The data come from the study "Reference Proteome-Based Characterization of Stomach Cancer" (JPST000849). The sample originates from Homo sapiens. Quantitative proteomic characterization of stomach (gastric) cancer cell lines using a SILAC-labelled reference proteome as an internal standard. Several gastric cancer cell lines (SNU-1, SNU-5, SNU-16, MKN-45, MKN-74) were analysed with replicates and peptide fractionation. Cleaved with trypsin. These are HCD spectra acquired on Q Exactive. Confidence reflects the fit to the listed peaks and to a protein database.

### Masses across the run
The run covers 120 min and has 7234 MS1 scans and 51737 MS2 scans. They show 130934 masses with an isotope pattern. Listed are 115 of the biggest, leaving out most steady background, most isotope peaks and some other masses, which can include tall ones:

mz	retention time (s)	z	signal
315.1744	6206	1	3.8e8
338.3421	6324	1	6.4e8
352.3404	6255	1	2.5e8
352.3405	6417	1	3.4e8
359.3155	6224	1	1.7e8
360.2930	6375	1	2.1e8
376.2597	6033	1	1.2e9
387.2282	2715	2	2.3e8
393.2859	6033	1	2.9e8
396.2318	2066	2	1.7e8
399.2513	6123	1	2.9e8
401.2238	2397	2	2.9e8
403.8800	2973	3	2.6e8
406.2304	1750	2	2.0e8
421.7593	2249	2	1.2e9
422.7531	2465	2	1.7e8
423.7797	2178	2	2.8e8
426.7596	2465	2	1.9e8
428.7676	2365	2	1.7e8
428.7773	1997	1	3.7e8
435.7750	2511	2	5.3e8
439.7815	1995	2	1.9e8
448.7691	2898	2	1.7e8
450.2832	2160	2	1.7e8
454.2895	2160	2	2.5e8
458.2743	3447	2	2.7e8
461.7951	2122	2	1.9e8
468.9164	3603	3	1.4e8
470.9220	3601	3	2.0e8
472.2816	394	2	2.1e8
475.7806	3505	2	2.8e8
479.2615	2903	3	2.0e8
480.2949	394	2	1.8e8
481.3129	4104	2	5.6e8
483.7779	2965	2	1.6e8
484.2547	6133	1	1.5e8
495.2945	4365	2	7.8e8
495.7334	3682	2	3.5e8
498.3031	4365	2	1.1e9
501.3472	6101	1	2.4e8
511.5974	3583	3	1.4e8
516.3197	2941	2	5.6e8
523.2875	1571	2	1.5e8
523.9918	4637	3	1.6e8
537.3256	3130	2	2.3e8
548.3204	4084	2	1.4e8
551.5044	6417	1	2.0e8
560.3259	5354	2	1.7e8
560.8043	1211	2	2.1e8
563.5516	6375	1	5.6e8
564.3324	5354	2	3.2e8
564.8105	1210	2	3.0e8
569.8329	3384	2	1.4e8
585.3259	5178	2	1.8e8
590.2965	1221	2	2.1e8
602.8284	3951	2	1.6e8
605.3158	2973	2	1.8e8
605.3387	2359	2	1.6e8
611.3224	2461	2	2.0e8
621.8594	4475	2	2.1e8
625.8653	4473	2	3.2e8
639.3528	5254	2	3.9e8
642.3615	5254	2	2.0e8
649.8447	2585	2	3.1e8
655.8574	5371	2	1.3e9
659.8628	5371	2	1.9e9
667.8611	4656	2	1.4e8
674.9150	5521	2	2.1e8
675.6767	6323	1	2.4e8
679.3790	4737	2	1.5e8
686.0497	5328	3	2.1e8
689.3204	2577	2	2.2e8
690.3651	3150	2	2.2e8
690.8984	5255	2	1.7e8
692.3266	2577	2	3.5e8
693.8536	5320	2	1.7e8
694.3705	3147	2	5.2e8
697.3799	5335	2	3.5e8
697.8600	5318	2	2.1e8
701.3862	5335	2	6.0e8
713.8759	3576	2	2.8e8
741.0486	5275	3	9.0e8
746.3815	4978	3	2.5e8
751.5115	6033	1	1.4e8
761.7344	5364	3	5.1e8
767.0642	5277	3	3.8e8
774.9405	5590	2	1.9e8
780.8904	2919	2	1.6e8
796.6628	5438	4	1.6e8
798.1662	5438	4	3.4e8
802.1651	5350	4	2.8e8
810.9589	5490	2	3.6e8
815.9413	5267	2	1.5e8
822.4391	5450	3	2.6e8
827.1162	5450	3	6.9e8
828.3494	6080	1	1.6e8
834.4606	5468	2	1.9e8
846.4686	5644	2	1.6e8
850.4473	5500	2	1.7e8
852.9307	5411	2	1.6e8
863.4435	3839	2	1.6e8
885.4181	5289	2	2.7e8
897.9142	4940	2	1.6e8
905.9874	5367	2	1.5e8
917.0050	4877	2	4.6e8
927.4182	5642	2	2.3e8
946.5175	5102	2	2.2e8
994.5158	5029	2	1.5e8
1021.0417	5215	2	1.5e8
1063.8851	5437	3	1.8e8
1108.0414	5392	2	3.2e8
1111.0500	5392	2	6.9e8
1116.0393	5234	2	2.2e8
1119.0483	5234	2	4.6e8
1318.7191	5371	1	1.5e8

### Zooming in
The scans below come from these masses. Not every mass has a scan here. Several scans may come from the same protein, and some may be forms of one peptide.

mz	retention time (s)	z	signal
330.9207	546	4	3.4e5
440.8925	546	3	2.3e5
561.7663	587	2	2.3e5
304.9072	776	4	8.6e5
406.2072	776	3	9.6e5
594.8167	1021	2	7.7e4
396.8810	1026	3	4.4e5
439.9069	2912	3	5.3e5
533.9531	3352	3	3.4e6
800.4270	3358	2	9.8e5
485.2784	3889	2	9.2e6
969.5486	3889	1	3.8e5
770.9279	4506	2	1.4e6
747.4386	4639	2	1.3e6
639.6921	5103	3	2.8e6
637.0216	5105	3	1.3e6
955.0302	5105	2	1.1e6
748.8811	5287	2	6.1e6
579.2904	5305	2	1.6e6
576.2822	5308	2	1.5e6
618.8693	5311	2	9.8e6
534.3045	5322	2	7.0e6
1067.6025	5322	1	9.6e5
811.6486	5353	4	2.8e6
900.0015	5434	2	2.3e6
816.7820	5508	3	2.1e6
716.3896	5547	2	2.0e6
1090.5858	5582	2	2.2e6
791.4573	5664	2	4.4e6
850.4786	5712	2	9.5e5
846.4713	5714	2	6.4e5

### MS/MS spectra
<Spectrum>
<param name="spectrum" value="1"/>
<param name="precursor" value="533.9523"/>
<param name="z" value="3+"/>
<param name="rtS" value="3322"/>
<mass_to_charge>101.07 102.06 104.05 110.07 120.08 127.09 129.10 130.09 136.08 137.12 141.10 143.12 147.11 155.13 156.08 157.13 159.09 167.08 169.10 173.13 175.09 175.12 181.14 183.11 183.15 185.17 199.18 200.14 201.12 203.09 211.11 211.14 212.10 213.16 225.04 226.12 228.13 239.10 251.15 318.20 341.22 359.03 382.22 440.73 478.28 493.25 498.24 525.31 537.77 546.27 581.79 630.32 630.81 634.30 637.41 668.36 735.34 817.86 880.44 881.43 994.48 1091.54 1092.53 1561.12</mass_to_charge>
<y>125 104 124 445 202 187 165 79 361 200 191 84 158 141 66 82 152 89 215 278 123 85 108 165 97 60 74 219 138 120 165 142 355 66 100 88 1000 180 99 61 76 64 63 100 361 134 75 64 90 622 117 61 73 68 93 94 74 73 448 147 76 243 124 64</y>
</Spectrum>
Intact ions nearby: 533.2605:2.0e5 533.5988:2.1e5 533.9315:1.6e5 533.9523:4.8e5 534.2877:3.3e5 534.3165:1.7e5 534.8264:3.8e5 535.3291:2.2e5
Peaks accounted for: 110.07 [immonium H], 136.08 [immonium Y], 137.12 [y1-H2O], 141.10 [PA-CO internal], 155.13 [y1], 169.10 [PA internal], 183.15 [LP-CO internal], 200.14 [a2], 211.11 [b2-NH3], 211.14 [LP internal], 212.10 [PN internal], 228.13 [b2], 318.20 [y2], 341.22 [b3], 440.73 [y8++], 537.77 [y10-NH3++], 546.27 [y10++], 581.79 [y11++], 630.32 [y12++], 668.36 [y6], 880.44 [y8], 994.48 [y9], 1091.54 [y10]
Sequence: INLPAPNPDHVGGYK[Label:13C(6)15N(2)], probability 99%
Source protein: Electrogenic aspartate/glutamate antiporter SLC25A13, mitochondrial (SLC25A13, Q9UJS0)

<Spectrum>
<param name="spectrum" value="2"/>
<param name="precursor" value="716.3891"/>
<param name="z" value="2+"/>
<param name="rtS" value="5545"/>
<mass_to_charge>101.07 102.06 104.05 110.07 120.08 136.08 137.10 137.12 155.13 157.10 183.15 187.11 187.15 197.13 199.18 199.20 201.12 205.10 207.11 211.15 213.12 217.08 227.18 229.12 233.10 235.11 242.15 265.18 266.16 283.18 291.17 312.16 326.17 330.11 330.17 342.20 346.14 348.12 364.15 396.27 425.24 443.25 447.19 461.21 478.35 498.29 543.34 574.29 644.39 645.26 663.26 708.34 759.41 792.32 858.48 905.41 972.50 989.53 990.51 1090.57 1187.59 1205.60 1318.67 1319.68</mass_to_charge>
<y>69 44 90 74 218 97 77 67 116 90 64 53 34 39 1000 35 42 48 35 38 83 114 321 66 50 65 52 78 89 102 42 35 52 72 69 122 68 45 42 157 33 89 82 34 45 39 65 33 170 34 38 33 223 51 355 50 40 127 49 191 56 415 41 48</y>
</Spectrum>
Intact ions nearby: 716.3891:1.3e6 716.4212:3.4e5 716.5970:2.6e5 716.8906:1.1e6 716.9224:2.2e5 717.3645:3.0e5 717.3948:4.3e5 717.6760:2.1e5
Peaks accounted for: 101.07 [immonium Q], 104.05 [immonium M], 120.08 [immonium F], 137.12 [y1-H2O], 155.13 [y1], 199.18 [a2], 201.12 [LD-CO internal], 205.10 [TM-CO internal], 217.08 [DT internal], 227.18 [b2], 229.12 [LD internal], 233.10 [TM internal], 242.15 [LQ internal], 265.18 [y2-H2O], 266.16 [y2-NH3], 283.18 [y2], 312.16 [LDT-H2O internal], 330.11 [DTM-H2O internal], 330.17 [LDT internal], 342.20 [b3], 346.14 [DTF-H2O internal], 348.12 [DTM internal], 364.15 [DTF internal], 396.27 [y3], 425.24 [b4-H2O], 443.25 [b4], 447.19 [DTMV internal], 461.21 [LDTM internal], 543.34 [y4], 574.29 [b5], 644.39 [y5], 759.41 [y6], 858.48 [y7], 972.50 [y8-NH3], 989.53 [y8], 1090.57 [y9], 1187.59 [y10-H2O], 1205.60 [y10], 1318.67 [y11], 1319.68 [y11 13C]
Sequence: LLDTMVDTFLQK[Label:13C(6)15N(2)], probability 99%
Source protein: Polyamine-modulated factor 1 (PMF1, Q6P1K2)

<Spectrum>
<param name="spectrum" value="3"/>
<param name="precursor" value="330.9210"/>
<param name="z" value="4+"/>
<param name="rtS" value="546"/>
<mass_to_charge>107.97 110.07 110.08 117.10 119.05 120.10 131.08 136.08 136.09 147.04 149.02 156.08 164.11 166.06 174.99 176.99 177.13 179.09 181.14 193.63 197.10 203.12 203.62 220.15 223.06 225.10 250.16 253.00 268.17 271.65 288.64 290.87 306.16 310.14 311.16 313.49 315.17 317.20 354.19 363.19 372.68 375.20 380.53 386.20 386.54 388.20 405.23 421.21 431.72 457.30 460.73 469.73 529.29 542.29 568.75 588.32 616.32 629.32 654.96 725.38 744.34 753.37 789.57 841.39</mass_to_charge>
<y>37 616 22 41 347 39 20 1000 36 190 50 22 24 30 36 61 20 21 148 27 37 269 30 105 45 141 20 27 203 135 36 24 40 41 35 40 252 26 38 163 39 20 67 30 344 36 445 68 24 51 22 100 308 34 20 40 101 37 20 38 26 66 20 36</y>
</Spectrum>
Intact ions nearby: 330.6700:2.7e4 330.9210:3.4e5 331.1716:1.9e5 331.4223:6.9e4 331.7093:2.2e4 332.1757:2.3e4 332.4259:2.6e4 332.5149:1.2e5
Peaks accounted for: 110.07 [immonium H], 136.08 [immonium Y], 164.11 [y1-NH3], 181.14 [y1], 197.10 [SH-CO internal], 203.12 [y3++], 220.15 [GR[Label:13C(6)] internal], 225.10 [SH internal], 250.16 [y2-H2O], 268.17 [y2], 271.65 [y4++], 306.16 [y5-H2O++], 310.14 [PPD internal], 313.49 [y8+++], 315.17 [y5++], 317.20 [GR[Label:13C(6)]P internal], 372.68 [y6++], 386.54 [y10+++], 388.20 [y3-NH3], 405.23 [y3], 421.21 [y7++], 460.73 [y8-H2O++], 469.73 [y8++], 542.29 [y4], 629.32 [y5], 744.34 [y6], 841.39 [y7]
Sequence: YGR[Label:13C(6)]PPDSHHSR[Label:13C(6)], probability 99%
Source protein: Serine/arginine-rich splicing factor 2 (SRSF2, Q01130)

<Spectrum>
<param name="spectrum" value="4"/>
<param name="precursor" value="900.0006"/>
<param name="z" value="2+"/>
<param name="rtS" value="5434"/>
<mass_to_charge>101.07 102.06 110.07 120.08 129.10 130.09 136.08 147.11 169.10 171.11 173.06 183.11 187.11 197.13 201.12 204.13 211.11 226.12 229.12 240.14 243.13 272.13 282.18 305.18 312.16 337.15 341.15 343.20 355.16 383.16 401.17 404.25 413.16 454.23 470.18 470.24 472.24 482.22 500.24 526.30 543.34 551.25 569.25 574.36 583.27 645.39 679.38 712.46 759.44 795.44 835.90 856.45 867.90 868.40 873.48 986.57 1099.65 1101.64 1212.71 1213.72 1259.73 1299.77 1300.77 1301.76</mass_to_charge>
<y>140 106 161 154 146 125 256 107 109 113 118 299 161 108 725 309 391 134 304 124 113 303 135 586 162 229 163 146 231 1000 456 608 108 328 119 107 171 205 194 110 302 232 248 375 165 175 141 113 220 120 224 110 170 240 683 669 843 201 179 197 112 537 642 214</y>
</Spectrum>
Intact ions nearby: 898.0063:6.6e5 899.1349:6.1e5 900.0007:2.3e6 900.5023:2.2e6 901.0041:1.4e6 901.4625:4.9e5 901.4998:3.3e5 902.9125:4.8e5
Peaks accounted for: 102.06 [a1], 129.10 [y1-H2O], 130.09 [y1-NH3], 147.11 [y1], 171.11 [GI internal], 173.06 [GD internal], 187.11 [y2-NH3], 201.12 [a2], 204.13 [y2], 211.11 [b2-H2O], 229.12 [b2], 272.13 [VGD internal], 305.18 [y3], 383.16 [b4-H2O], 401.17 [b4], 404.25 [y4], 472.24 [a5], 482.22 [b5-H2O], 500.24 [b5], 574.36 [y6], 645.39 [y7], 759.44 [y8], 856.45 [y9-NH3], 873.48 [y9], 986.57 [y10], 1099.65 [y11], 1299.77 [y13], 1300.77 [y13 13C]
Sequence: EVGDVSILINNAGIVTGK, probability 99%
Source protein: Epidermal retinol dehydrogenase 2 (SDR16C5, Q8N3Y7)

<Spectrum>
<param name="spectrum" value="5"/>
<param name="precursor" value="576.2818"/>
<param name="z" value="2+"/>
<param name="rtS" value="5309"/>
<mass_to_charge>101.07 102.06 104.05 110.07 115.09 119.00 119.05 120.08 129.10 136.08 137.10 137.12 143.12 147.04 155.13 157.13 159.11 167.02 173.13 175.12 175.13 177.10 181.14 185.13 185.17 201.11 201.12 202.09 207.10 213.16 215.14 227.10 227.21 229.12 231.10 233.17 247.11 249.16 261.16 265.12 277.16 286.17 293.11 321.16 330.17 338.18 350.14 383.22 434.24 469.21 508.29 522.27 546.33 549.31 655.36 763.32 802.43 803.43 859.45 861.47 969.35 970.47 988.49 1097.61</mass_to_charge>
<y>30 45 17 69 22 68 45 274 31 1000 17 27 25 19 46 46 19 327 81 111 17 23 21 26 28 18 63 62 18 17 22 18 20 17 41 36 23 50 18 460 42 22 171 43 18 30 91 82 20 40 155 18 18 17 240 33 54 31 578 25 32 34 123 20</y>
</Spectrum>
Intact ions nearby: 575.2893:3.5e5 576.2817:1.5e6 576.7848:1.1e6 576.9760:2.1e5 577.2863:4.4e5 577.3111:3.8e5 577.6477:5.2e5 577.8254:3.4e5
Peaks accounted for: 102.06 [immonium E], 120.08 [immonium F], 136.08 [immonium Y], 175.12 [y1], 249.16 [LY-CO internal], 265.12 [a2], 277.16 [LY internal], 293.11 [b2], 321.16 [y2-NH3], 338.18 [y2], 350.14 [b3], 434.24 [y3-NH3], 508.29 [y4], 655.36 [y5], 802.43 [y6], 859.45 [y7], 970.47 [y8-H2O], 988.49 [y8]
Sequence: YEGFFGLYR, probability 99%
Source protein: Electrogenic aspartate/glutamate antiporter SLC25A13, mitochondrial (SLC25A13, Q9UJS0) (or a close relative)

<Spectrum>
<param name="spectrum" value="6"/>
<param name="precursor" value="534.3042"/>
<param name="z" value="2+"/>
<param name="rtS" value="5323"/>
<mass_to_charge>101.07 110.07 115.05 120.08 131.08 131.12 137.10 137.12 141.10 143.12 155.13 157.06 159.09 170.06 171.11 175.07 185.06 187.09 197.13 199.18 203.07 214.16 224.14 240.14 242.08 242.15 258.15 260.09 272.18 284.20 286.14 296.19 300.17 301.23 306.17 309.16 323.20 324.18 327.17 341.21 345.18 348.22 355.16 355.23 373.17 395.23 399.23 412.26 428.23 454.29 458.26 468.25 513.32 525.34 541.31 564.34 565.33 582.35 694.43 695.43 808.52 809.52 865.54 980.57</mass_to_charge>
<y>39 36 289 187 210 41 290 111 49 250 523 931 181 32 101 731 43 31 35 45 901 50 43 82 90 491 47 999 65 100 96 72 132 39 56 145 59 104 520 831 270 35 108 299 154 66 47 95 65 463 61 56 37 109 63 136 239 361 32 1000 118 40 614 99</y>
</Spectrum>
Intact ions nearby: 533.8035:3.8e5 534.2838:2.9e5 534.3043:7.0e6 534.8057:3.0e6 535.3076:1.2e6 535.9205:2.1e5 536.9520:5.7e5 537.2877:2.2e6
Peaks accounted for: 101.07 [immonium Q], 137.12 [y1-H2O], 143.12 [GL-CO internal], 155.13 [y1], 159.09 [immonium W], 171.11 [GL internal], 175.07 [a2], 185.06 [b2-H2O], 203.07 [b2], 214.16 [LQ-CO internal], 242.08 [b3-H2O], 242.15 [LQ internal], 260.09 [b3], 272.18 [LW-CO internal], 284.20 [GLL internal], 286.14 [DGL internal], 300.17 [LW internal], 323.20 [y2-H2O], 324.18 [y2-NH3], 341.21 [y2], 345.18 [a4], 348.22 [y5++], 355.16 [b4-H2O], 355.23 [LLQ internal], 373.17 [b4], 399.23 [DGLL internal], 412.26 [GLLQ internal], 428.23 [QLW internal], 454.29 [y3], 468.25 [b5-H2O], 541.31 [LQLW internal], 564.34 [y4-H2O], 565.33 [y4-NH3], 582.35 [y4], 695.43 [y5], 808.52 [y6], 865.54 [y7], 980.57 [y8]
Sequence: SDGLLQLWK[Label:13C(6)15N(2)], probability 99%
Source protein: Pleckstrin homology-like domain family A member 1 (PHLDA1, Q8WV24)

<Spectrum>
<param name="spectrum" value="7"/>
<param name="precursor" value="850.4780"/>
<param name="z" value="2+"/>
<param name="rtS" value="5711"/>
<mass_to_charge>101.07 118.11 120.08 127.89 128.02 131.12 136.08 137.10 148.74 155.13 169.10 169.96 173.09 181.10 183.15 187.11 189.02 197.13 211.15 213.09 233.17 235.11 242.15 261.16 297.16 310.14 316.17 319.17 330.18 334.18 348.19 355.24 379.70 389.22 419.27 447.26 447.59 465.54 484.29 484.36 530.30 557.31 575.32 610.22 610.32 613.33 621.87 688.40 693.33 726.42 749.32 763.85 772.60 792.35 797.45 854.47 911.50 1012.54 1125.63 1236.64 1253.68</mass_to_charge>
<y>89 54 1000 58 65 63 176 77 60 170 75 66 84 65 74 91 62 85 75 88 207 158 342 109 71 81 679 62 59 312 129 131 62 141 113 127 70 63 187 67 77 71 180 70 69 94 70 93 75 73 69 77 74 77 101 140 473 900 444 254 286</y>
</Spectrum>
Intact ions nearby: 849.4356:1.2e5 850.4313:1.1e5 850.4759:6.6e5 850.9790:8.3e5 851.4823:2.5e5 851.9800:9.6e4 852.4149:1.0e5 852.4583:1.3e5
Peaks accounted for: 101.07 [immonium Q], 120.08 [immonium F], 155.13 [y1], 169.10 [b2-H2O], 187.11 [b2], 233.17 [FL-CO internal], 235.11 [SF internal], 242.15 [LQ internal], 261.16 [FL internal], 316.17 [b3-H2O], 330.18 [SFL-H2O internal], 334.18 [b3], 348.19 [SFL internal], 355.24 [y3], 389.22 [FLQ internal], 419.27 [a4], 447.26 [b4], 484.29 [y4], 557.31 [b5-H2O], 575.32 [b5], 613.33 [y5], 688.40 [b6], 726.42 [y6], 797.45 [y7], 854.47 [y8], 911.50 [y9], 1012.54 [y10], 1125.63 [y11], 1236.64 [y12-NH3], 1253.68 [y12]
Sequence: VSFLQITGGALEESLK[Label:13C(6)15N(2)], probability 99%
Source protein: Transmembrane protein 135 (TMEM135, Q86UB9)

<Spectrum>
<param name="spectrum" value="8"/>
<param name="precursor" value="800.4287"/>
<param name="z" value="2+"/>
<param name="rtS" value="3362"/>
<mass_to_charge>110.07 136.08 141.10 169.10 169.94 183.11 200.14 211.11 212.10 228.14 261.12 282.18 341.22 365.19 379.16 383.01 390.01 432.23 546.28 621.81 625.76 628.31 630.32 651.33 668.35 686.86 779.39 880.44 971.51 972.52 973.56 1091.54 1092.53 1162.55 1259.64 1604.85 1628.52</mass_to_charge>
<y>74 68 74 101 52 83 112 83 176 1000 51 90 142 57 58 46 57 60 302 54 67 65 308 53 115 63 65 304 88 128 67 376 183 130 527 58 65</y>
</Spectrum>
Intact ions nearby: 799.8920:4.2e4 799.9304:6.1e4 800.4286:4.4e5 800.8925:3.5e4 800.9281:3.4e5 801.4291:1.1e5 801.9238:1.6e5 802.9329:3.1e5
The same neutral mass as scan 1, in a different charge state. The peaks in common include that scan's b2, b3, y6, y8, y10, y10++ and y12++.
Peaks accounted for: 110.07 [immonium H], 136.08 [immonium Y], 141.10 [PA-CO internal], 169.10 [PA internal], 200.14 [a2], 211.11 [b2-NH3], 212.10 [PN internal], 228.14 [b2], 282.18 [LPA internal], 341.22 [b3], 432.23 [y4], 546.28 [y10++], 621.81 [y12-NH3++], 630.32 [y12++], 651.33 [y6-NH3], 668.35 [y6], 686.86 [y13++], 880.44 [y8], 1091.54 [y10], 1259.64 [y12]
Sequence: INLPAPNPDHVGGYK[Label:13C(6)15N(2)], probability 99%
Source protein: Electrogenic aspartate/glutamate antiporter SLC25A13, mitochondrial (SLC25A13, Q9UJS0)

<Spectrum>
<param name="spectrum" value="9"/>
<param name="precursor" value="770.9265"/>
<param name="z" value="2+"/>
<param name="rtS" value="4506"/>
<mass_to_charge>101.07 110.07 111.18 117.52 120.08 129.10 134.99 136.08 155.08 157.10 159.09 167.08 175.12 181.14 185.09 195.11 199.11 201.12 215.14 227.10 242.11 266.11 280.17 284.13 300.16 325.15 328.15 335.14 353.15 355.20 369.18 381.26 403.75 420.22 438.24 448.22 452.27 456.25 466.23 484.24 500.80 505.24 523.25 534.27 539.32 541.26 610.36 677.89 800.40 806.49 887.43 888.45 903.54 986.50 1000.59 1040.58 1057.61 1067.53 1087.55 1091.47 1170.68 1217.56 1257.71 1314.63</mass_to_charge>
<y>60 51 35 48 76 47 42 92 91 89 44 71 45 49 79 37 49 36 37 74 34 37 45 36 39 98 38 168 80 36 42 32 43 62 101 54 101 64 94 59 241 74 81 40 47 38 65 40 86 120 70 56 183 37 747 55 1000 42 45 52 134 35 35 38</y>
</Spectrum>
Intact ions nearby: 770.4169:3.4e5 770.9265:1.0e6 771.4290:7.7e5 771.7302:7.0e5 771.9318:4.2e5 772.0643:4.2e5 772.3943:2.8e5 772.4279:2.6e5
Peaks accounted for: 155.08 [GP internal], 157.10 [PS-CO internal], 167.08 [PS-H2O internal], 181.14 [y1], 185.09 [PS internal], 195.11 [PP internal], 201.12 [SL internal], 242.11 [GPS internal], 266.11 [b3-H2O], 284.13 [b3], 353.15 [b4-H2O], 355.20 [GPSL internal], 381.26 [y3], 403.75 [y8++], 452.27 [y9++], 456.25 [a5], 466.23 [b5-H2O], 484.24 [b5], 500.80 [y10++], 523.25 [b6-H2O], 539.32 [y5], 541.26 [b6], 610.36 [y6], 677.89 [y14++], 806.49 [y8], 903.54 [y9], 1000.59 [y10], 1040.58 [y11-NH3], 1057.61 [y11], 1170.68 [y12], 1257.71 [y13]
Sequence: EGPSLGPPPVASALSR[Label:13C(6)], probability 99%
Source protein: E3 ubiquitin-protein ligase BRE1B (RNF40, O75150)

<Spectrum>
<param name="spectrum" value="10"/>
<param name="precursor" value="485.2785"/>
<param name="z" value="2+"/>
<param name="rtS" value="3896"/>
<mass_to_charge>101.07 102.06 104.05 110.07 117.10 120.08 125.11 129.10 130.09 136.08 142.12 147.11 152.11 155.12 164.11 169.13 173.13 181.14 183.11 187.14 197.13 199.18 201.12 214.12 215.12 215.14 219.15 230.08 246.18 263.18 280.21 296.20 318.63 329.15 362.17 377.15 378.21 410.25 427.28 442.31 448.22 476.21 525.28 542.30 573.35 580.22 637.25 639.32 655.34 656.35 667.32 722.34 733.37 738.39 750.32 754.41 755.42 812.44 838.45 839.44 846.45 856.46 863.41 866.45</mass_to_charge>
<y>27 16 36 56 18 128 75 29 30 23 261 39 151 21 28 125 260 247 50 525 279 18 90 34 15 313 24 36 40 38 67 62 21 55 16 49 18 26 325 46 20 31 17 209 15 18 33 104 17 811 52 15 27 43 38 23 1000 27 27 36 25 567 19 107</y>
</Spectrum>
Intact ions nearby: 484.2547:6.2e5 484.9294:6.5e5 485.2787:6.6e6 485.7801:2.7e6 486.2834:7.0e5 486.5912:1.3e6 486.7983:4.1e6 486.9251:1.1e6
Peaks accounted for: 120.08 [immonium F], 164.11 [y1-NH3], 173.13 [TV-CO internal], 181.14 [y1], 183.11 [TV-H2O internal], 187.14 [a2], 197.13 [b2-H2O], 201.12 [TV internal], 214.12 [VN internal], 215.14 [b2], 230.08 [ND internal], 263.18 [y2-NH3], 280.21 [y2], 296.20 [b3-H2O], 329.15 [VND internal], 362.17 [DFV internal], 377.15 [NDF internal], 378.21 [y6++], 410.25 [y3-NH3], 427.28 [y3], 476.21 [VNDF internal], 525.28 [y4-NH3], 542.30 [y4], 639.32 [y5-NH3], 656.35 [y5], 738.39 [y6-NH3], 755.42 [y6], 838.45 [y7-H2O], 839.44 [y7-NH3], 856.46 [y7]
Sequence: LTVNDFVR[Label:13C(6)], probability 99%
Source protein: Electrogenic aspartate/glutamate antiporter SLC25A13, mitochondrial (SLC25A13, Q9UJS0) (or a close relative)

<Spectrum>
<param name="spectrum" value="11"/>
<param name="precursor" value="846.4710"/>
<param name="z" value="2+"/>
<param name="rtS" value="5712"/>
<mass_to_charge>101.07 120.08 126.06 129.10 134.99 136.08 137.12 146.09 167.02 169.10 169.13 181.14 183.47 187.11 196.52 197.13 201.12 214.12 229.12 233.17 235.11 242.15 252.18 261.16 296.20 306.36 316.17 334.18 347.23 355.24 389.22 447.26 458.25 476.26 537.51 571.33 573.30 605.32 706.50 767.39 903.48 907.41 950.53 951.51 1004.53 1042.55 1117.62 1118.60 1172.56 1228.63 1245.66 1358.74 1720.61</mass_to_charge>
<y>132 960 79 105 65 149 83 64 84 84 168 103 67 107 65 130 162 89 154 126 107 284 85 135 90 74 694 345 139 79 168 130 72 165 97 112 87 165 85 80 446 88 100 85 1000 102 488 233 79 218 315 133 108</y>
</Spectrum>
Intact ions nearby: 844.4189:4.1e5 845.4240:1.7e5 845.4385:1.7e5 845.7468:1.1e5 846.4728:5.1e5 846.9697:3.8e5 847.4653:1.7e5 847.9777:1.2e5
Relative to scan 7, this peptide measures about 8.01 Da lighter. The peaks in common include that scan's b2, b3 and b4. Moved by the same mass: scan 7's y3 to 347.23, y5 to 605.32, y10 to 1004.53, y11 to 1117.62, y12 to 1245.66.
Peaks accounted for: 101.07 [immonium Q], 120.08 [immonium F], 129.10 [y1-H2O], 169.10 [b2-H2O], 187.11 [b2], 201.12 [SL internal], 233.17 [FL-CO internal], 235.11 [SF internal], 242.15 [LQ internal], 261.16 [FL internal], 316.17 [b3-H2O], 334.18 [b3], 347.23 [y3], 355.24 [LQI internal], 389.22 [FLQ internal], 447.26 [b4], 458.25 [y4-H2O], 605.32 [y5], 903.48 [b9], 1004.53 [y10], 1117.62 [y11], 1228.63 [y12-NH3], 1245.66 [y12], 1358.74 [y13]
Sequence: VSFLQITGGALEESLK, probability 99%
Source protein: Transmembrane protein 135 (TMEM135, Q86UB9)

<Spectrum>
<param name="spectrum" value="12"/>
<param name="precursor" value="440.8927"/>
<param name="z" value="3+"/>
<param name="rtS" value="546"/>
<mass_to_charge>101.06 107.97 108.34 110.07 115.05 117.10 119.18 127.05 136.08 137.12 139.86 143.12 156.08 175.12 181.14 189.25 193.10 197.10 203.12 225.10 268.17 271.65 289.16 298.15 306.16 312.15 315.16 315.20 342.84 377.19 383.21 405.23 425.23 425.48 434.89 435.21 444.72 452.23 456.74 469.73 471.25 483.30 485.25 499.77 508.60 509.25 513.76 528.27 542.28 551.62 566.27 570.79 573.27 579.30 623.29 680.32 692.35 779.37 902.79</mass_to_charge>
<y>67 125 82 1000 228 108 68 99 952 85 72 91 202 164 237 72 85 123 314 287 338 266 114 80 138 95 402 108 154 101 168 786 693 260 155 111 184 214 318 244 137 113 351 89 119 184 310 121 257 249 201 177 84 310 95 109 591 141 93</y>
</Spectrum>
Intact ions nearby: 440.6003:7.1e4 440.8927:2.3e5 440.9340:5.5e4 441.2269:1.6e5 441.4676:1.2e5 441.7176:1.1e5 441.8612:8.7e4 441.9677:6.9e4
Same neutral mass as scan 3, at another charge and at about the same time. Shared peaks include scan 3's y1, y2, y3, y3++, y4++, y5++ and y8++.
Peaks accounted for: 110.07 [immonium H], 136.08 [immonium Y], 181.14 [y1], 193.10 [a2], 197.10 [SH-CO internal], 203.12 [y3++], 225.10 [SH internal], 268.17 [y2], 271.65 [y4++], 289.16 [b5++], 306.16 [y5-H2O++], 315.16 [y5++], 383.21 [b3], 405.23 [y3], 434.89 [precursor-H2O+++], 435.21 [precursor-NH3+++], 469.73 [y8++], 570.79 [y10-NH3++], 579.30 [y10++], 692.35 [b6], 779.37 [b7]
Sequence: YGR[Label:13C(6)]PPDSHHSR[Label:13C(6)], probability 99%
Source protein: Serine/arginine-rich splicing factor 2 (SRSF2, Q01130)

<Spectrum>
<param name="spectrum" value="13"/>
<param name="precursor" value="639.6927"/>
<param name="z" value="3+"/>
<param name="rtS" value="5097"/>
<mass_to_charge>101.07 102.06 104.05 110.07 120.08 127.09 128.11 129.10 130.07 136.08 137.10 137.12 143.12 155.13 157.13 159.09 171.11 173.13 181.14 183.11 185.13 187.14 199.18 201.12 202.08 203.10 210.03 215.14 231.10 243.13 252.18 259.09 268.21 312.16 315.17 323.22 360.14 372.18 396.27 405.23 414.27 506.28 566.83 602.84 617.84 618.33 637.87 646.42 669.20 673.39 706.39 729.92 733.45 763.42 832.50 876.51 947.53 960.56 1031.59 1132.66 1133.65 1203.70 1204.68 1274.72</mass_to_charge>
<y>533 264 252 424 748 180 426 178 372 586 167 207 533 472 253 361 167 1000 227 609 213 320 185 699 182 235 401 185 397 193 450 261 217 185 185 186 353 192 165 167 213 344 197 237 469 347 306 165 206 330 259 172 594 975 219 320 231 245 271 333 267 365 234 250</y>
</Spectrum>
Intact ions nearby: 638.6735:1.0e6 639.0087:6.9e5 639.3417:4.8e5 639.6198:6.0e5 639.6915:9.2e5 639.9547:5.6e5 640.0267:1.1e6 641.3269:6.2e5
Peaks accounted for: 101.07 [immonium Q], 102.06 [immonium E], 110.07 [immonium H], 137.12 [y1-H2O], 155.13 [y1], 173.13 [a2], 183.11 [b2-H2O], 201.12 [b2], 268.21 [y2], 312.16 [b3-H2O], 315.17 [QVS internal], 360.14 [TEE internal], 372.18 [EEL internal], 396.27 [y3], 566.83 [y10++], 637.87 [y12++], 646.42 [y5], 673.39 [y13++], 729.92 [y14++], 733.45 [y6], 832.50 [y7], 960.56 [y8], 1031.59 [y9], 1132.66 [y10], 1203.70 [y11], 1274.72 [y12]
Sequence: VTEELAAATAQVSHLQLK[Label:13C(6)15N(2)], probability 99%
Source protein: FK506-binding protein 15 (FKBP15, Q5T1M5)

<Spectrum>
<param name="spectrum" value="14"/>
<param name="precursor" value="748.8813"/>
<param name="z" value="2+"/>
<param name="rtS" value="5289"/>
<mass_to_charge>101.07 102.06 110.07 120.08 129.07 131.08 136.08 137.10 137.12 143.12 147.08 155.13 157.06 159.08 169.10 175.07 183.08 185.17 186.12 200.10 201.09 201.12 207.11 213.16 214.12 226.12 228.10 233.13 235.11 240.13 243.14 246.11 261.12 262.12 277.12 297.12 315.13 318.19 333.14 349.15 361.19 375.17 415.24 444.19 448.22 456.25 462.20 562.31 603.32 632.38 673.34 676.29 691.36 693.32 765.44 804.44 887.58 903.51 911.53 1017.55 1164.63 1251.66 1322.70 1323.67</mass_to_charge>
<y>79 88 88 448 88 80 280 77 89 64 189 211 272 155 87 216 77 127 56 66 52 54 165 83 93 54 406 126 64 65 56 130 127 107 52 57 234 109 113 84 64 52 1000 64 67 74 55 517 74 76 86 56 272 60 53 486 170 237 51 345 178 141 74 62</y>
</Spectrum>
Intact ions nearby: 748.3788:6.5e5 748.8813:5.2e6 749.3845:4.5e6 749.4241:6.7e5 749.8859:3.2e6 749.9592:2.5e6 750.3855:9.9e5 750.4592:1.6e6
Peaks accounted for: 102.06 [immonium E], 120.08 [immonium F], 131.08 [SA-CO internal], 136.08 [immonium Y], 137.12 [y1-H2O], 147.08 [a2], 155.13 [y1], 157.06 [b2-H2O], 159.08 [SA internal], 175.07 [b2], 185.17 [VI-CO internal], 186.12 [NV-CO internal], 207.11 [SF-CO internal], 213.16 [VI internal], 214.12 [NV internal], 228.10 [b3-H2O], 233.13 [PY-CO internal], 235.11 [SF internal], 243.14 [IE internal], 246.11 [b3], 261.12 [PY internal], 262.12 [FN internal], 277.12 [EF internal], 315.13 [b4-H2O], 318.19 [y2], 333.14 [b4], 349.15 [SFN internal], 415.24 [y3], 448.22 [SFNV internal], 456.25 [NVIE internal], 462.20 [b5-H2O], 562.31 [y4], 673.34 [y5-H2O], 676.29 [b7-NH3], 691.36 [y5], 693.32 [b7], 804.44 [y6], 903.51 [y7], 1017.55 [y8], 1164.63 [y9], 1251.66 [y10], 1322.70 [y11]
Sequence: SSASFNVIEFPYK[Label:13C(6)15N(2)], probability 99%
Source protein: Integrin alpha-V (ITGAV, P06756)

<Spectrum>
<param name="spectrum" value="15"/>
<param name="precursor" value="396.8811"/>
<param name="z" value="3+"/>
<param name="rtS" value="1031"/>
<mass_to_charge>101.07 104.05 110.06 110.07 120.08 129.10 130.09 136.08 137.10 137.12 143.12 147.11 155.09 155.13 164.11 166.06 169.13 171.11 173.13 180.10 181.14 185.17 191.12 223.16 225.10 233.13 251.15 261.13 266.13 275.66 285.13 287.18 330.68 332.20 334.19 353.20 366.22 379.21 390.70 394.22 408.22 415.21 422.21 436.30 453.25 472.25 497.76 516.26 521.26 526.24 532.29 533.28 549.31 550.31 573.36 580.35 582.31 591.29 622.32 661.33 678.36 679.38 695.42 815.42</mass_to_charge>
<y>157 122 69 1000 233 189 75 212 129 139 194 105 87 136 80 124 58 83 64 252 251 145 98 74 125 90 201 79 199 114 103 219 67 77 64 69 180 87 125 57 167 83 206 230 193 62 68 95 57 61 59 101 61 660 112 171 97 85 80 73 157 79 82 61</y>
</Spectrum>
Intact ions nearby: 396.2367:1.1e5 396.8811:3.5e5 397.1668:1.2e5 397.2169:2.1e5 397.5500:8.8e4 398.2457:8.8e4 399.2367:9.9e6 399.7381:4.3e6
Peaks accounted for: 101.07 [immonium Q], 104.05 [immonium M], 110.07 [immonium H], 164.11 [y1-NH3], 181.14 [y1], 233.13 [a2], 261.13 [b2], 275.66 [y6++], 330.68 [y7-H2O++], 366.22 [y4], 379.21 [IHQ internal], 408.22 [y8++], 453.25 [y5], 532.29 [y6-H2O], 533.28 [y6-NH3], 550.31 [y6], 661.33 [y7-NH3], 678.36 [y7], 815.42 [y8]
Sequence: IM[Oxidation]IHQPSGGAR[Label:13C(6)], probability 99%
Source protein: ATP-dependent Clp protease proteolytic subunit, mitochondrial (CLPP, Q16740)

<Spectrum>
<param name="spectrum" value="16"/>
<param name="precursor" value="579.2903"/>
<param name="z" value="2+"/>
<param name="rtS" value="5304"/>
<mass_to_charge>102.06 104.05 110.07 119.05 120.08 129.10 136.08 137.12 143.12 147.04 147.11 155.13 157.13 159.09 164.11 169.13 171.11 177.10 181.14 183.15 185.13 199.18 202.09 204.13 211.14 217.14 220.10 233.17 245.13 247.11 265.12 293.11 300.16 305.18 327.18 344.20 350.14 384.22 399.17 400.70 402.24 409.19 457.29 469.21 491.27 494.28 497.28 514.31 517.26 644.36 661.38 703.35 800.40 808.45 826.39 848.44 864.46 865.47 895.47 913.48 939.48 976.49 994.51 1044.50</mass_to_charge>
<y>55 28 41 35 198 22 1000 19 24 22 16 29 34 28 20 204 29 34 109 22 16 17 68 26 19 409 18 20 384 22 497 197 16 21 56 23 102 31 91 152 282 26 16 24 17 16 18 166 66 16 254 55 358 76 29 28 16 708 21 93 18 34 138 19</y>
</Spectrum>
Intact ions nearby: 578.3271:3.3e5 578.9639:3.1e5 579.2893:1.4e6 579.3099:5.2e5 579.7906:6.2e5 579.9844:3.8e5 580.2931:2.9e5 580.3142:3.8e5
Against scan 5, the neutral mass is about 6.02 Da heavier. Shared peaks include scan 5's b2 and b3. Moved by the same mass: scan 5's y1 to 181.14, y2 to 344.20, y4 to 514.31, y5 to 661.38, y6 to 808.45.
Peaks accounted for: 102.06 [immonium E], 120.08 [immonium F], 136.08 [immonium Y], 143.12 [GL-CO internal], 164.11 [y1-NH3], 171.11 [GL internal], 181.14 [y1], 265.12 [a2], 293.11 [b2], 327.18 [y2-NH3], 344.20 [y2], 350.14 [b3], 409.19 [GFFG internal], 497.28 [y4-NH3], 514.31 [y4], 644.36 [y5-NH3], 661.38 [y5], 808.45 [y6], 848.44 [y7-NH3], 865.47 [y7], 994.51 [y8]
Sequence: YEGFFGLYR[Label:13C(6)], probability 99%
Source protein: Electrogenic aspartate/glutamate antiporter SLC25A13, mitochondrial (SLC25A13, Q9UJS0) (or a close relative)

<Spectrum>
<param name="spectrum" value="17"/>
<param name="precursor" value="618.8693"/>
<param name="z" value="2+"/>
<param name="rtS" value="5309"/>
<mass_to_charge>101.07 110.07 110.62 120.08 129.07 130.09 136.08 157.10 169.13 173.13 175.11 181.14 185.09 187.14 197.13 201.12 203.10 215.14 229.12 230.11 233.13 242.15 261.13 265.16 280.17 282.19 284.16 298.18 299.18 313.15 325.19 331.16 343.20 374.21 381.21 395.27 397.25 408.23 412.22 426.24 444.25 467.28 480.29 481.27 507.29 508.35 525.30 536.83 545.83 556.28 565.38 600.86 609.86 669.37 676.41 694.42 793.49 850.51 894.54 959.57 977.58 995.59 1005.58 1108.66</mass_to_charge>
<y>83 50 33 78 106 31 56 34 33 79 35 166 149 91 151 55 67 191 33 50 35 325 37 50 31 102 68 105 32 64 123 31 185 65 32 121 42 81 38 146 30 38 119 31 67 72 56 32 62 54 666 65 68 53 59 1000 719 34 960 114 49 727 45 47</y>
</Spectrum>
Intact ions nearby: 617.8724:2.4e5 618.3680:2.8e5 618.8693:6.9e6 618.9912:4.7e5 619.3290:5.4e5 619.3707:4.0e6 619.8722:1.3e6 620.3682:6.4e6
Peaks accounted for: 101.07 [a2], 129.07 [b2], 173.13 [TV-CO internal], 175.11 [TT-CO internal], 181.14 [y1], 185.09 [TT-H2O internal], 187.14 [LT-CO internal], 197.13 [LT-H2O internal], 201.12 [TV internal], 203.10 [TT internal], 215.14 [LT internal], 229.12 [VE internal], 242.15 [b3], 265.16 [y2-NH3], 282.19 [y2], 325.19 [b4-H2O], 343.20 [b4], 395.27 [y3], 397.25 [y7++], 426.24 [b5-H2O], 444.25 [b5], 508.35 [y4], 525.30 [b6-H2O], 545.83 [y10-H2O++], 565.38 [y5], 609.86 [precursor-H2O++], 676.41 [y6-H2O], 694.42 [y6], 793.49 [y7], 894.54 [y8], 977.58 [y9-H2O], 995.59 [y9], 1108.66 [y10]
Sequence: GALTTVEGLITR[Label:13C(6)], probability 99%
Source protein: Zinc finger protein ZPR1 (ZPR1, O75312)

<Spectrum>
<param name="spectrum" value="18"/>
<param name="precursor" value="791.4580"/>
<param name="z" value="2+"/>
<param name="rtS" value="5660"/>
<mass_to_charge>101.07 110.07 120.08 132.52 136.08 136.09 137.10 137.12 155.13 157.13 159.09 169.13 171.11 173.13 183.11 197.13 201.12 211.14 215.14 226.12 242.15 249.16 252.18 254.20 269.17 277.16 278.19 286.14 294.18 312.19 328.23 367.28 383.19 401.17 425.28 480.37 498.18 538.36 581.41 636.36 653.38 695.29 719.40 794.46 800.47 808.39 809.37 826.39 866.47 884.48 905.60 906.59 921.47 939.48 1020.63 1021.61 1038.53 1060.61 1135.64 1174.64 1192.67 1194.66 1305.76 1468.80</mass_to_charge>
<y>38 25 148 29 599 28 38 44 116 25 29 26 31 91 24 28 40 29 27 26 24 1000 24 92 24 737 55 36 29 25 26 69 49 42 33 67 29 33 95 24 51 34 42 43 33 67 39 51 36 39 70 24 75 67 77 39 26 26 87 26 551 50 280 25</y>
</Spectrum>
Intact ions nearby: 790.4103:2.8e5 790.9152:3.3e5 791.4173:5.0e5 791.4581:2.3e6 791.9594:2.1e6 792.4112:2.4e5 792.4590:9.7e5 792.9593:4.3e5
Peaks accounted for: 136.08 [immonium Y], 137.12 [y1-H2O], 155.13 [y1], 171.11 [IG internal], 197.13 [LT-H2O internal], 211.14 [PL internal], 215.14 [LT internal], 249.16 [a2], 254.20 [y2], 277.16 [b2], 286.14 [IGD internal], 294.18 [PLT-H2O internal], 312.19 [PLT internal], 328.23 [LTL internal], 367.28 [y3], 401.17 [IGDD internal], 425.28 [PLTL internal], 480.37 [y4], 538.36 [PLTLI internal], 581.41 [y5], 653.38 [y12++], 905.60 [y8], 1020.63 [y9], 1135.64 [y10], 1174.64 [y11-H2O], 1192.67 [y11], 1305.76 [y12], 1468.80 [y13]
Sequence: IYIGDDNPLTLIVK[Label:13C(6)15N(2)], probability 99%
Source protein: Integrin alpha-V (ITGAV, P06756)

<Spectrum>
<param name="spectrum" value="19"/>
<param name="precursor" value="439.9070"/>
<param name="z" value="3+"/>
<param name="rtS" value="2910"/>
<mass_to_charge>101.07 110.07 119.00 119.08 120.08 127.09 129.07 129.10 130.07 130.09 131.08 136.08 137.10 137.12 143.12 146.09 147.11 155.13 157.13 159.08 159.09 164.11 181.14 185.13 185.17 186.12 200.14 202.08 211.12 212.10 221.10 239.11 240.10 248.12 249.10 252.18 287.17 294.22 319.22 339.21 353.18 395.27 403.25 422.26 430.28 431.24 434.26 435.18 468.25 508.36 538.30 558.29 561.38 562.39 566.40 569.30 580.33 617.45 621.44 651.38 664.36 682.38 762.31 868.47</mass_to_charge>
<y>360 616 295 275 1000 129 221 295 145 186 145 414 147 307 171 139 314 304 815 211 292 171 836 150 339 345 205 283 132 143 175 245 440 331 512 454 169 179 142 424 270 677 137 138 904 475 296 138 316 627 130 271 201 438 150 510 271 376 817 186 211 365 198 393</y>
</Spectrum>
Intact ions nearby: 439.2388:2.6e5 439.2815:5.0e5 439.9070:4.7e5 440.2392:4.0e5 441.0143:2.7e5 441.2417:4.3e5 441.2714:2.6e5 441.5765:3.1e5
Peaks accounted for: 101.07 [immonium Q], 110.07 [immonium H], 157.13 [a2], 159.09 [immonium W], 164.11 [y1-NH3], 181.14 [y1], 185.13 [b2], 252.18 [y2], 339.21 [y3], 468.25 [y4], 558.29 [y9-H2O++], 569.30 [y5], 682.38 [y6], 868.47 [y7]
Sequence: AIQHWLTESAR[Label:13C(6)], probability 99%
Source protein: DNA-directed RNA polymerase, mitochondrial (POLRMT, O00411)

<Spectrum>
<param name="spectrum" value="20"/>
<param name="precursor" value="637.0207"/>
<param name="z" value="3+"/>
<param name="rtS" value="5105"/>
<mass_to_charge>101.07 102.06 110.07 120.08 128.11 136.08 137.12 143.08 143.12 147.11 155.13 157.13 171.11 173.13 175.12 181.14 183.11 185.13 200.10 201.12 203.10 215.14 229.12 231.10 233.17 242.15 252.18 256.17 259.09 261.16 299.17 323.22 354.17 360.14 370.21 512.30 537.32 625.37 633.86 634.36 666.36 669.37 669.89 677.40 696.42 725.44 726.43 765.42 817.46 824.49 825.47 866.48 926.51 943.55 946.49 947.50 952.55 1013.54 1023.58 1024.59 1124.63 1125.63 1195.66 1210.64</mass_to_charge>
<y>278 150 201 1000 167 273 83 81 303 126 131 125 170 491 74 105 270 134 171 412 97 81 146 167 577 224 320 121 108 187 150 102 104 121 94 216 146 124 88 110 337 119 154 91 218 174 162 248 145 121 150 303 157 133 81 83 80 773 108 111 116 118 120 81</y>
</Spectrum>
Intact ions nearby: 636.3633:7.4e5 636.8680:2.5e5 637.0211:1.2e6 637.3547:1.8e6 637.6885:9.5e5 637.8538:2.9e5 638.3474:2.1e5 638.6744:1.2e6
Compared with scan 13, this peptide measures about 8.02 Da lighter. The peaks in common include scan 13's b2. Moved by the same mass: that scan's y1 to 147.11, y6 to 725.44, y7 to 824.49, y8 to 952.55, y9 to 1023.58.
Peaks accounted for: 102.06 [immonium E], 110.07 [immonium H], 147.11 [y1], 173.13 [a2], 183.11 [b2-H2O], 201.12 [b2], 512.30 [y9++], 633.86 [y12++], 634.36 [y12++ 13C], 669.37 [y13++], 725.44 [y6], 824.49 [y7], 952.55 [y8], 1023.58 [y9], 1024.59 [y9 13C], 1124.63 [y10], 1125.63 [y10 13C], 1195.66 [y11]
Sequence: VTEELAAATAQVSHLQLK, probability 99%
Source protein: FK506-binding protein 15 (FKBP15, Q5T1M5)

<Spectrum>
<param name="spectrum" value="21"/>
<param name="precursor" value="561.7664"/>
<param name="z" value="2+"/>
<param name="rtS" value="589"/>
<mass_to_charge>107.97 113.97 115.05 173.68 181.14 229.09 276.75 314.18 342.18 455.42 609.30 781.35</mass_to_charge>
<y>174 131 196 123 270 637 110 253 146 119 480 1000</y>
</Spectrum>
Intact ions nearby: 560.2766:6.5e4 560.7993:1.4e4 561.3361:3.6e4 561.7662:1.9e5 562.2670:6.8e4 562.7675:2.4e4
Peaks accounted for: 115.05 [b2], 181.14 [y1], 229.09 [b3], 314.18 [a4], 342.18 [b4], 609.30 [y7], 781.35 [y9]
Sequence: GGNIGDGGGAADR[Label:13C(6)], probability 90%
Source protein: Transitional endoplasmic reticulum ATPase (VCP, P55072)

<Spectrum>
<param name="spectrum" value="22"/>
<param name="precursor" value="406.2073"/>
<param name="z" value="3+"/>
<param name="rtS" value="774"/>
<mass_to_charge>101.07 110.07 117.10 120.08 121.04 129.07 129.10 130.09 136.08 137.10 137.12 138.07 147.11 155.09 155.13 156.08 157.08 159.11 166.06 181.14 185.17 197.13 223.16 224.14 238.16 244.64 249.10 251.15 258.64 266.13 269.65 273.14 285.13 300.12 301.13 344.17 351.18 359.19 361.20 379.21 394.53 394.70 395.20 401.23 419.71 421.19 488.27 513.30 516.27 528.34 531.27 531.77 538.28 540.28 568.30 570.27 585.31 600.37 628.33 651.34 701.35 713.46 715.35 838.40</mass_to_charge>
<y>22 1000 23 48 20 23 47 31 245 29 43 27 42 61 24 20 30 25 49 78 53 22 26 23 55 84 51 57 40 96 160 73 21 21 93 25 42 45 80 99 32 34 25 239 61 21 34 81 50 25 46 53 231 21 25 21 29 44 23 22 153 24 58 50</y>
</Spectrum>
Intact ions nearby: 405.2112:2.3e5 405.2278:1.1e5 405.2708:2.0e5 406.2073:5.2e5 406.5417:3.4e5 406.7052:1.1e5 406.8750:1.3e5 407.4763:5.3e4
Peaks accounted for: 101.07 [immonium Q], 110.07 [immonium H], 136.08 [immonium Y], 181.14 [y1], 223.16 [IH-CO internal], 238.16 [y2], 249.10 [b2-NH3], 251.15 [IH internal], 258.64 [b4++], 266.13 [b2], 269.65 [y4++], 273.14 [HY-CO internal], 301.13 [HY internal], 351.18 [y5++], 361.20 [b3-H2O], 379.21 [b3], 401.23 [y3], 419.71 [y6++], 488.27 [a4], 516.27 [b4], 531.77 [y8-NH3++], 538.28 [y4], 540.28 [y8++], 701.35 [y5]
Sequence: HQIHYHYGR[Label:13C(6)], probability 99%
Source protein: Interferon-induced protein with tetratricopeptide repeats 5 (IFIT5, Q13325)

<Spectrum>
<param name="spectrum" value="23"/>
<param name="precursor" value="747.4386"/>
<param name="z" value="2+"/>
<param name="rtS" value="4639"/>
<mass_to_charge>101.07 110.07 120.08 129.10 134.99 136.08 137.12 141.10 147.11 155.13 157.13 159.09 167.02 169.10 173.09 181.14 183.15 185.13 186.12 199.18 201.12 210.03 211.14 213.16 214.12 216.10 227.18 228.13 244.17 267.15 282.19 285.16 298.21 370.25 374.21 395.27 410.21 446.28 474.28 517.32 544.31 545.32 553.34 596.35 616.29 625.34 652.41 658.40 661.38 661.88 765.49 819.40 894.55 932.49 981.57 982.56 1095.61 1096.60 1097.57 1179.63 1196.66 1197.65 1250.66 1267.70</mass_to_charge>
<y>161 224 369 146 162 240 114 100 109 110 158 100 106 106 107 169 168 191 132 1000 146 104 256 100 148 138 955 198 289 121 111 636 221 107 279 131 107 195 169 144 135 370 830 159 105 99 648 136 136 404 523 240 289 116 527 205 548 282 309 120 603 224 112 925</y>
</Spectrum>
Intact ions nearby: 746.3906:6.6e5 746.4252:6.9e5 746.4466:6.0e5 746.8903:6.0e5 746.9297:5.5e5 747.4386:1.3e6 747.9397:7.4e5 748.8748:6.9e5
Peaks accounted for: 157.13 [LA-CO internal], 173.09 [AT internal], 181.14 [y1], 185.13 [LA internal], 199.18 [a2], 213.16 [LV internal], 216.10 [TN internal], 227.18 [b2], 282.19 [y2], 298.21 [b3], 395.27 [y3], 553.34 [y5], 652.41 [y6], 765.49 [y7], 894.55 [y8], 981.57 [y9], 1095.61 [y10], 1179.63 [y11-NH3], 1196.66 [y11], 1250.66 [y12-NH3], 1267.70 [y12]
Sequence: ILATNSELVGTLTR[Label:13C(6)], probability 99%
Source protein: Transcription initiation factor TFIID subunit 4 (TAF4, O00268)

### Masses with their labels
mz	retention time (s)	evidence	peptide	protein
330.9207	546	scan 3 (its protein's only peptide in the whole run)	YGR[Label:13C(6)]PPDSHHSR[Label:13C(6)]	SRSF2 (rests on one peptide)
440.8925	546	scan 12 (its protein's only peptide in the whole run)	YGR[Label:13C(6)]PPDSHHSR[Label:13C(6)]	SRSF2 (rests on one peptide)
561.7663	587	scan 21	GGNIGDGGGAADR[Label:13C(6)]	VCP
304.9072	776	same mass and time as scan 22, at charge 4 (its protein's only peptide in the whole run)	HQIHYHYGR[Label:13C(6)]	IFIT5 (rests on one peptide)
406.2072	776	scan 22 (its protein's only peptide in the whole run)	HQIHYHYGR[Label:13C(6)]	IFIT5 (rests on one peptide)
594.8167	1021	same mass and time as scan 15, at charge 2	IM[Oxidation]IHQPSGGAR[Label:13C(6)]	CLPP
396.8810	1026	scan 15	IM[Oxidation]IHQPSGGAR[Label:13C(6)]	CLPP
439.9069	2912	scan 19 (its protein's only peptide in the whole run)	AIQHWLTESAR[Label:13C(6)]	POLRMT (rests on one peptide)
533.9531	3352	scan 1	INLPAPNPDHVGGYK[Label:13C(6)15N(2)]	SLC25A13
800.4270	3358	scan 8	INLPAPNPDHVGGYK[Label:13C(6)15N(2)]	SLC25A13
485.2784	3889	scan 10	LTVNDFVR[Label:13C(6)]	SLC25A13 (or a close relative)
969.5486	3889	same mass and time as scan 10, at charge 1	LTVNDFVR[Label:13C(6)]	SLC25A13 (or a close relative)
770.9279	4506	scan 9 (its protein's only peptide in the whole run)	EGPSLGPPPVASALSR[Label:13C(6)]	RNF40 (rests on one peptide)
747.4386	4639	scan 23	ILATNSELVGTLTR[Label:13C(6)]	TAF4
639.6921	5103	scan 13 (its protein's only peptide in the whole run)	VTEELAAATAQVSHLQLK[Label:13C(6)15N(2)]	FKBP15 (rests on one peptide)
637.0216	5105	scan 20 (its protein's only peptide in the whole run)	VTEELAAATAQVSHLQLK	FKBP15 (rests on one peptide)
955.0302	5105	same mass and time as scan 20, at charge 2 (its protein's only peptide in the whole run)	VTEELAAATAQVSHLQLK	FKBP15 (rests on one peptide)
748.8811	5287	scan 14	SSASFNVIEFPYK[Label:13C(6)15N(2)]	ITGAV
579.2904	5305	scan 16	YEGFFGLYR[Label:13C(6)]	SLC25A13 (or a close relative)
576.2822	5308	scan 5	YEGFFGLYR	SLC25A13 (or a close relative)
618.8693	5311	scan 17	GALTTVEGLITR[Label:13C(6)]	ZPR1
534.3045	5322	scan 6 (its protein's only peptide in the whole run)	SDGLLQLWK[Label:13C(6)15N(2)]	PHLDA1 (rests on one peptide)
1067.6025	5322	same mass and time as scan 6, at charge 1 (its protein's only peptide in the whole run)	SDGLLQLWK[Label:13C(6)15N(2)]	PHLDA1 (rests on one peptide)
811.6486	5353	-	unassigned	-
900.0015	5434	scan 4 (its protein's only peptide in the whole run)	EVGDVSILINNAGIVTGK	SDR16C5 (rests on one peptide)
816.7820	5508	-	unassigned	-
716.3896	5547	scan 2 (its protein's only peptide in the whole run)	LLDTMVDTFLQK[Label:13C(6)15N(2)]	PMF1 (rests on one peptide)
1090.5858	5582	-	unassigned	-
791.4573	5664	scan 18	IYIGDDNPLTLIVK[Label:13C(6)15N(2)]	ITGAV
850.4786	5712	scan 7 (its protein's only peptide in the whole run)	VSFLQITGGALEESLK[Label:13C(6)15N(2)]	TMEM135 (rests on one peptide)
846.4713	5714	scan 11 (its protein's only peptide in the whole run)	VSFLQITGGALEESLK	TMEM135 (rests on one peptide)

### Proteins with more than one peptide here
- Scans 1, 5, 8, 10 and 16: 3 peptides of Electrogenic aspartate/glutamate antiporter SLC25A13, mitochondrial (SLC25A13, Q9UJS0). These scans cover residues 384-392, 409-416 and 627-641 of its 675 residues. 2 of the peptides could also come from a close relative.
- Scans 14 and 18: 2 peptides of Integrin alpha-V (ITGAV, P06756). These scans cover residues 647-660 and 952-964 of its 1048 residues.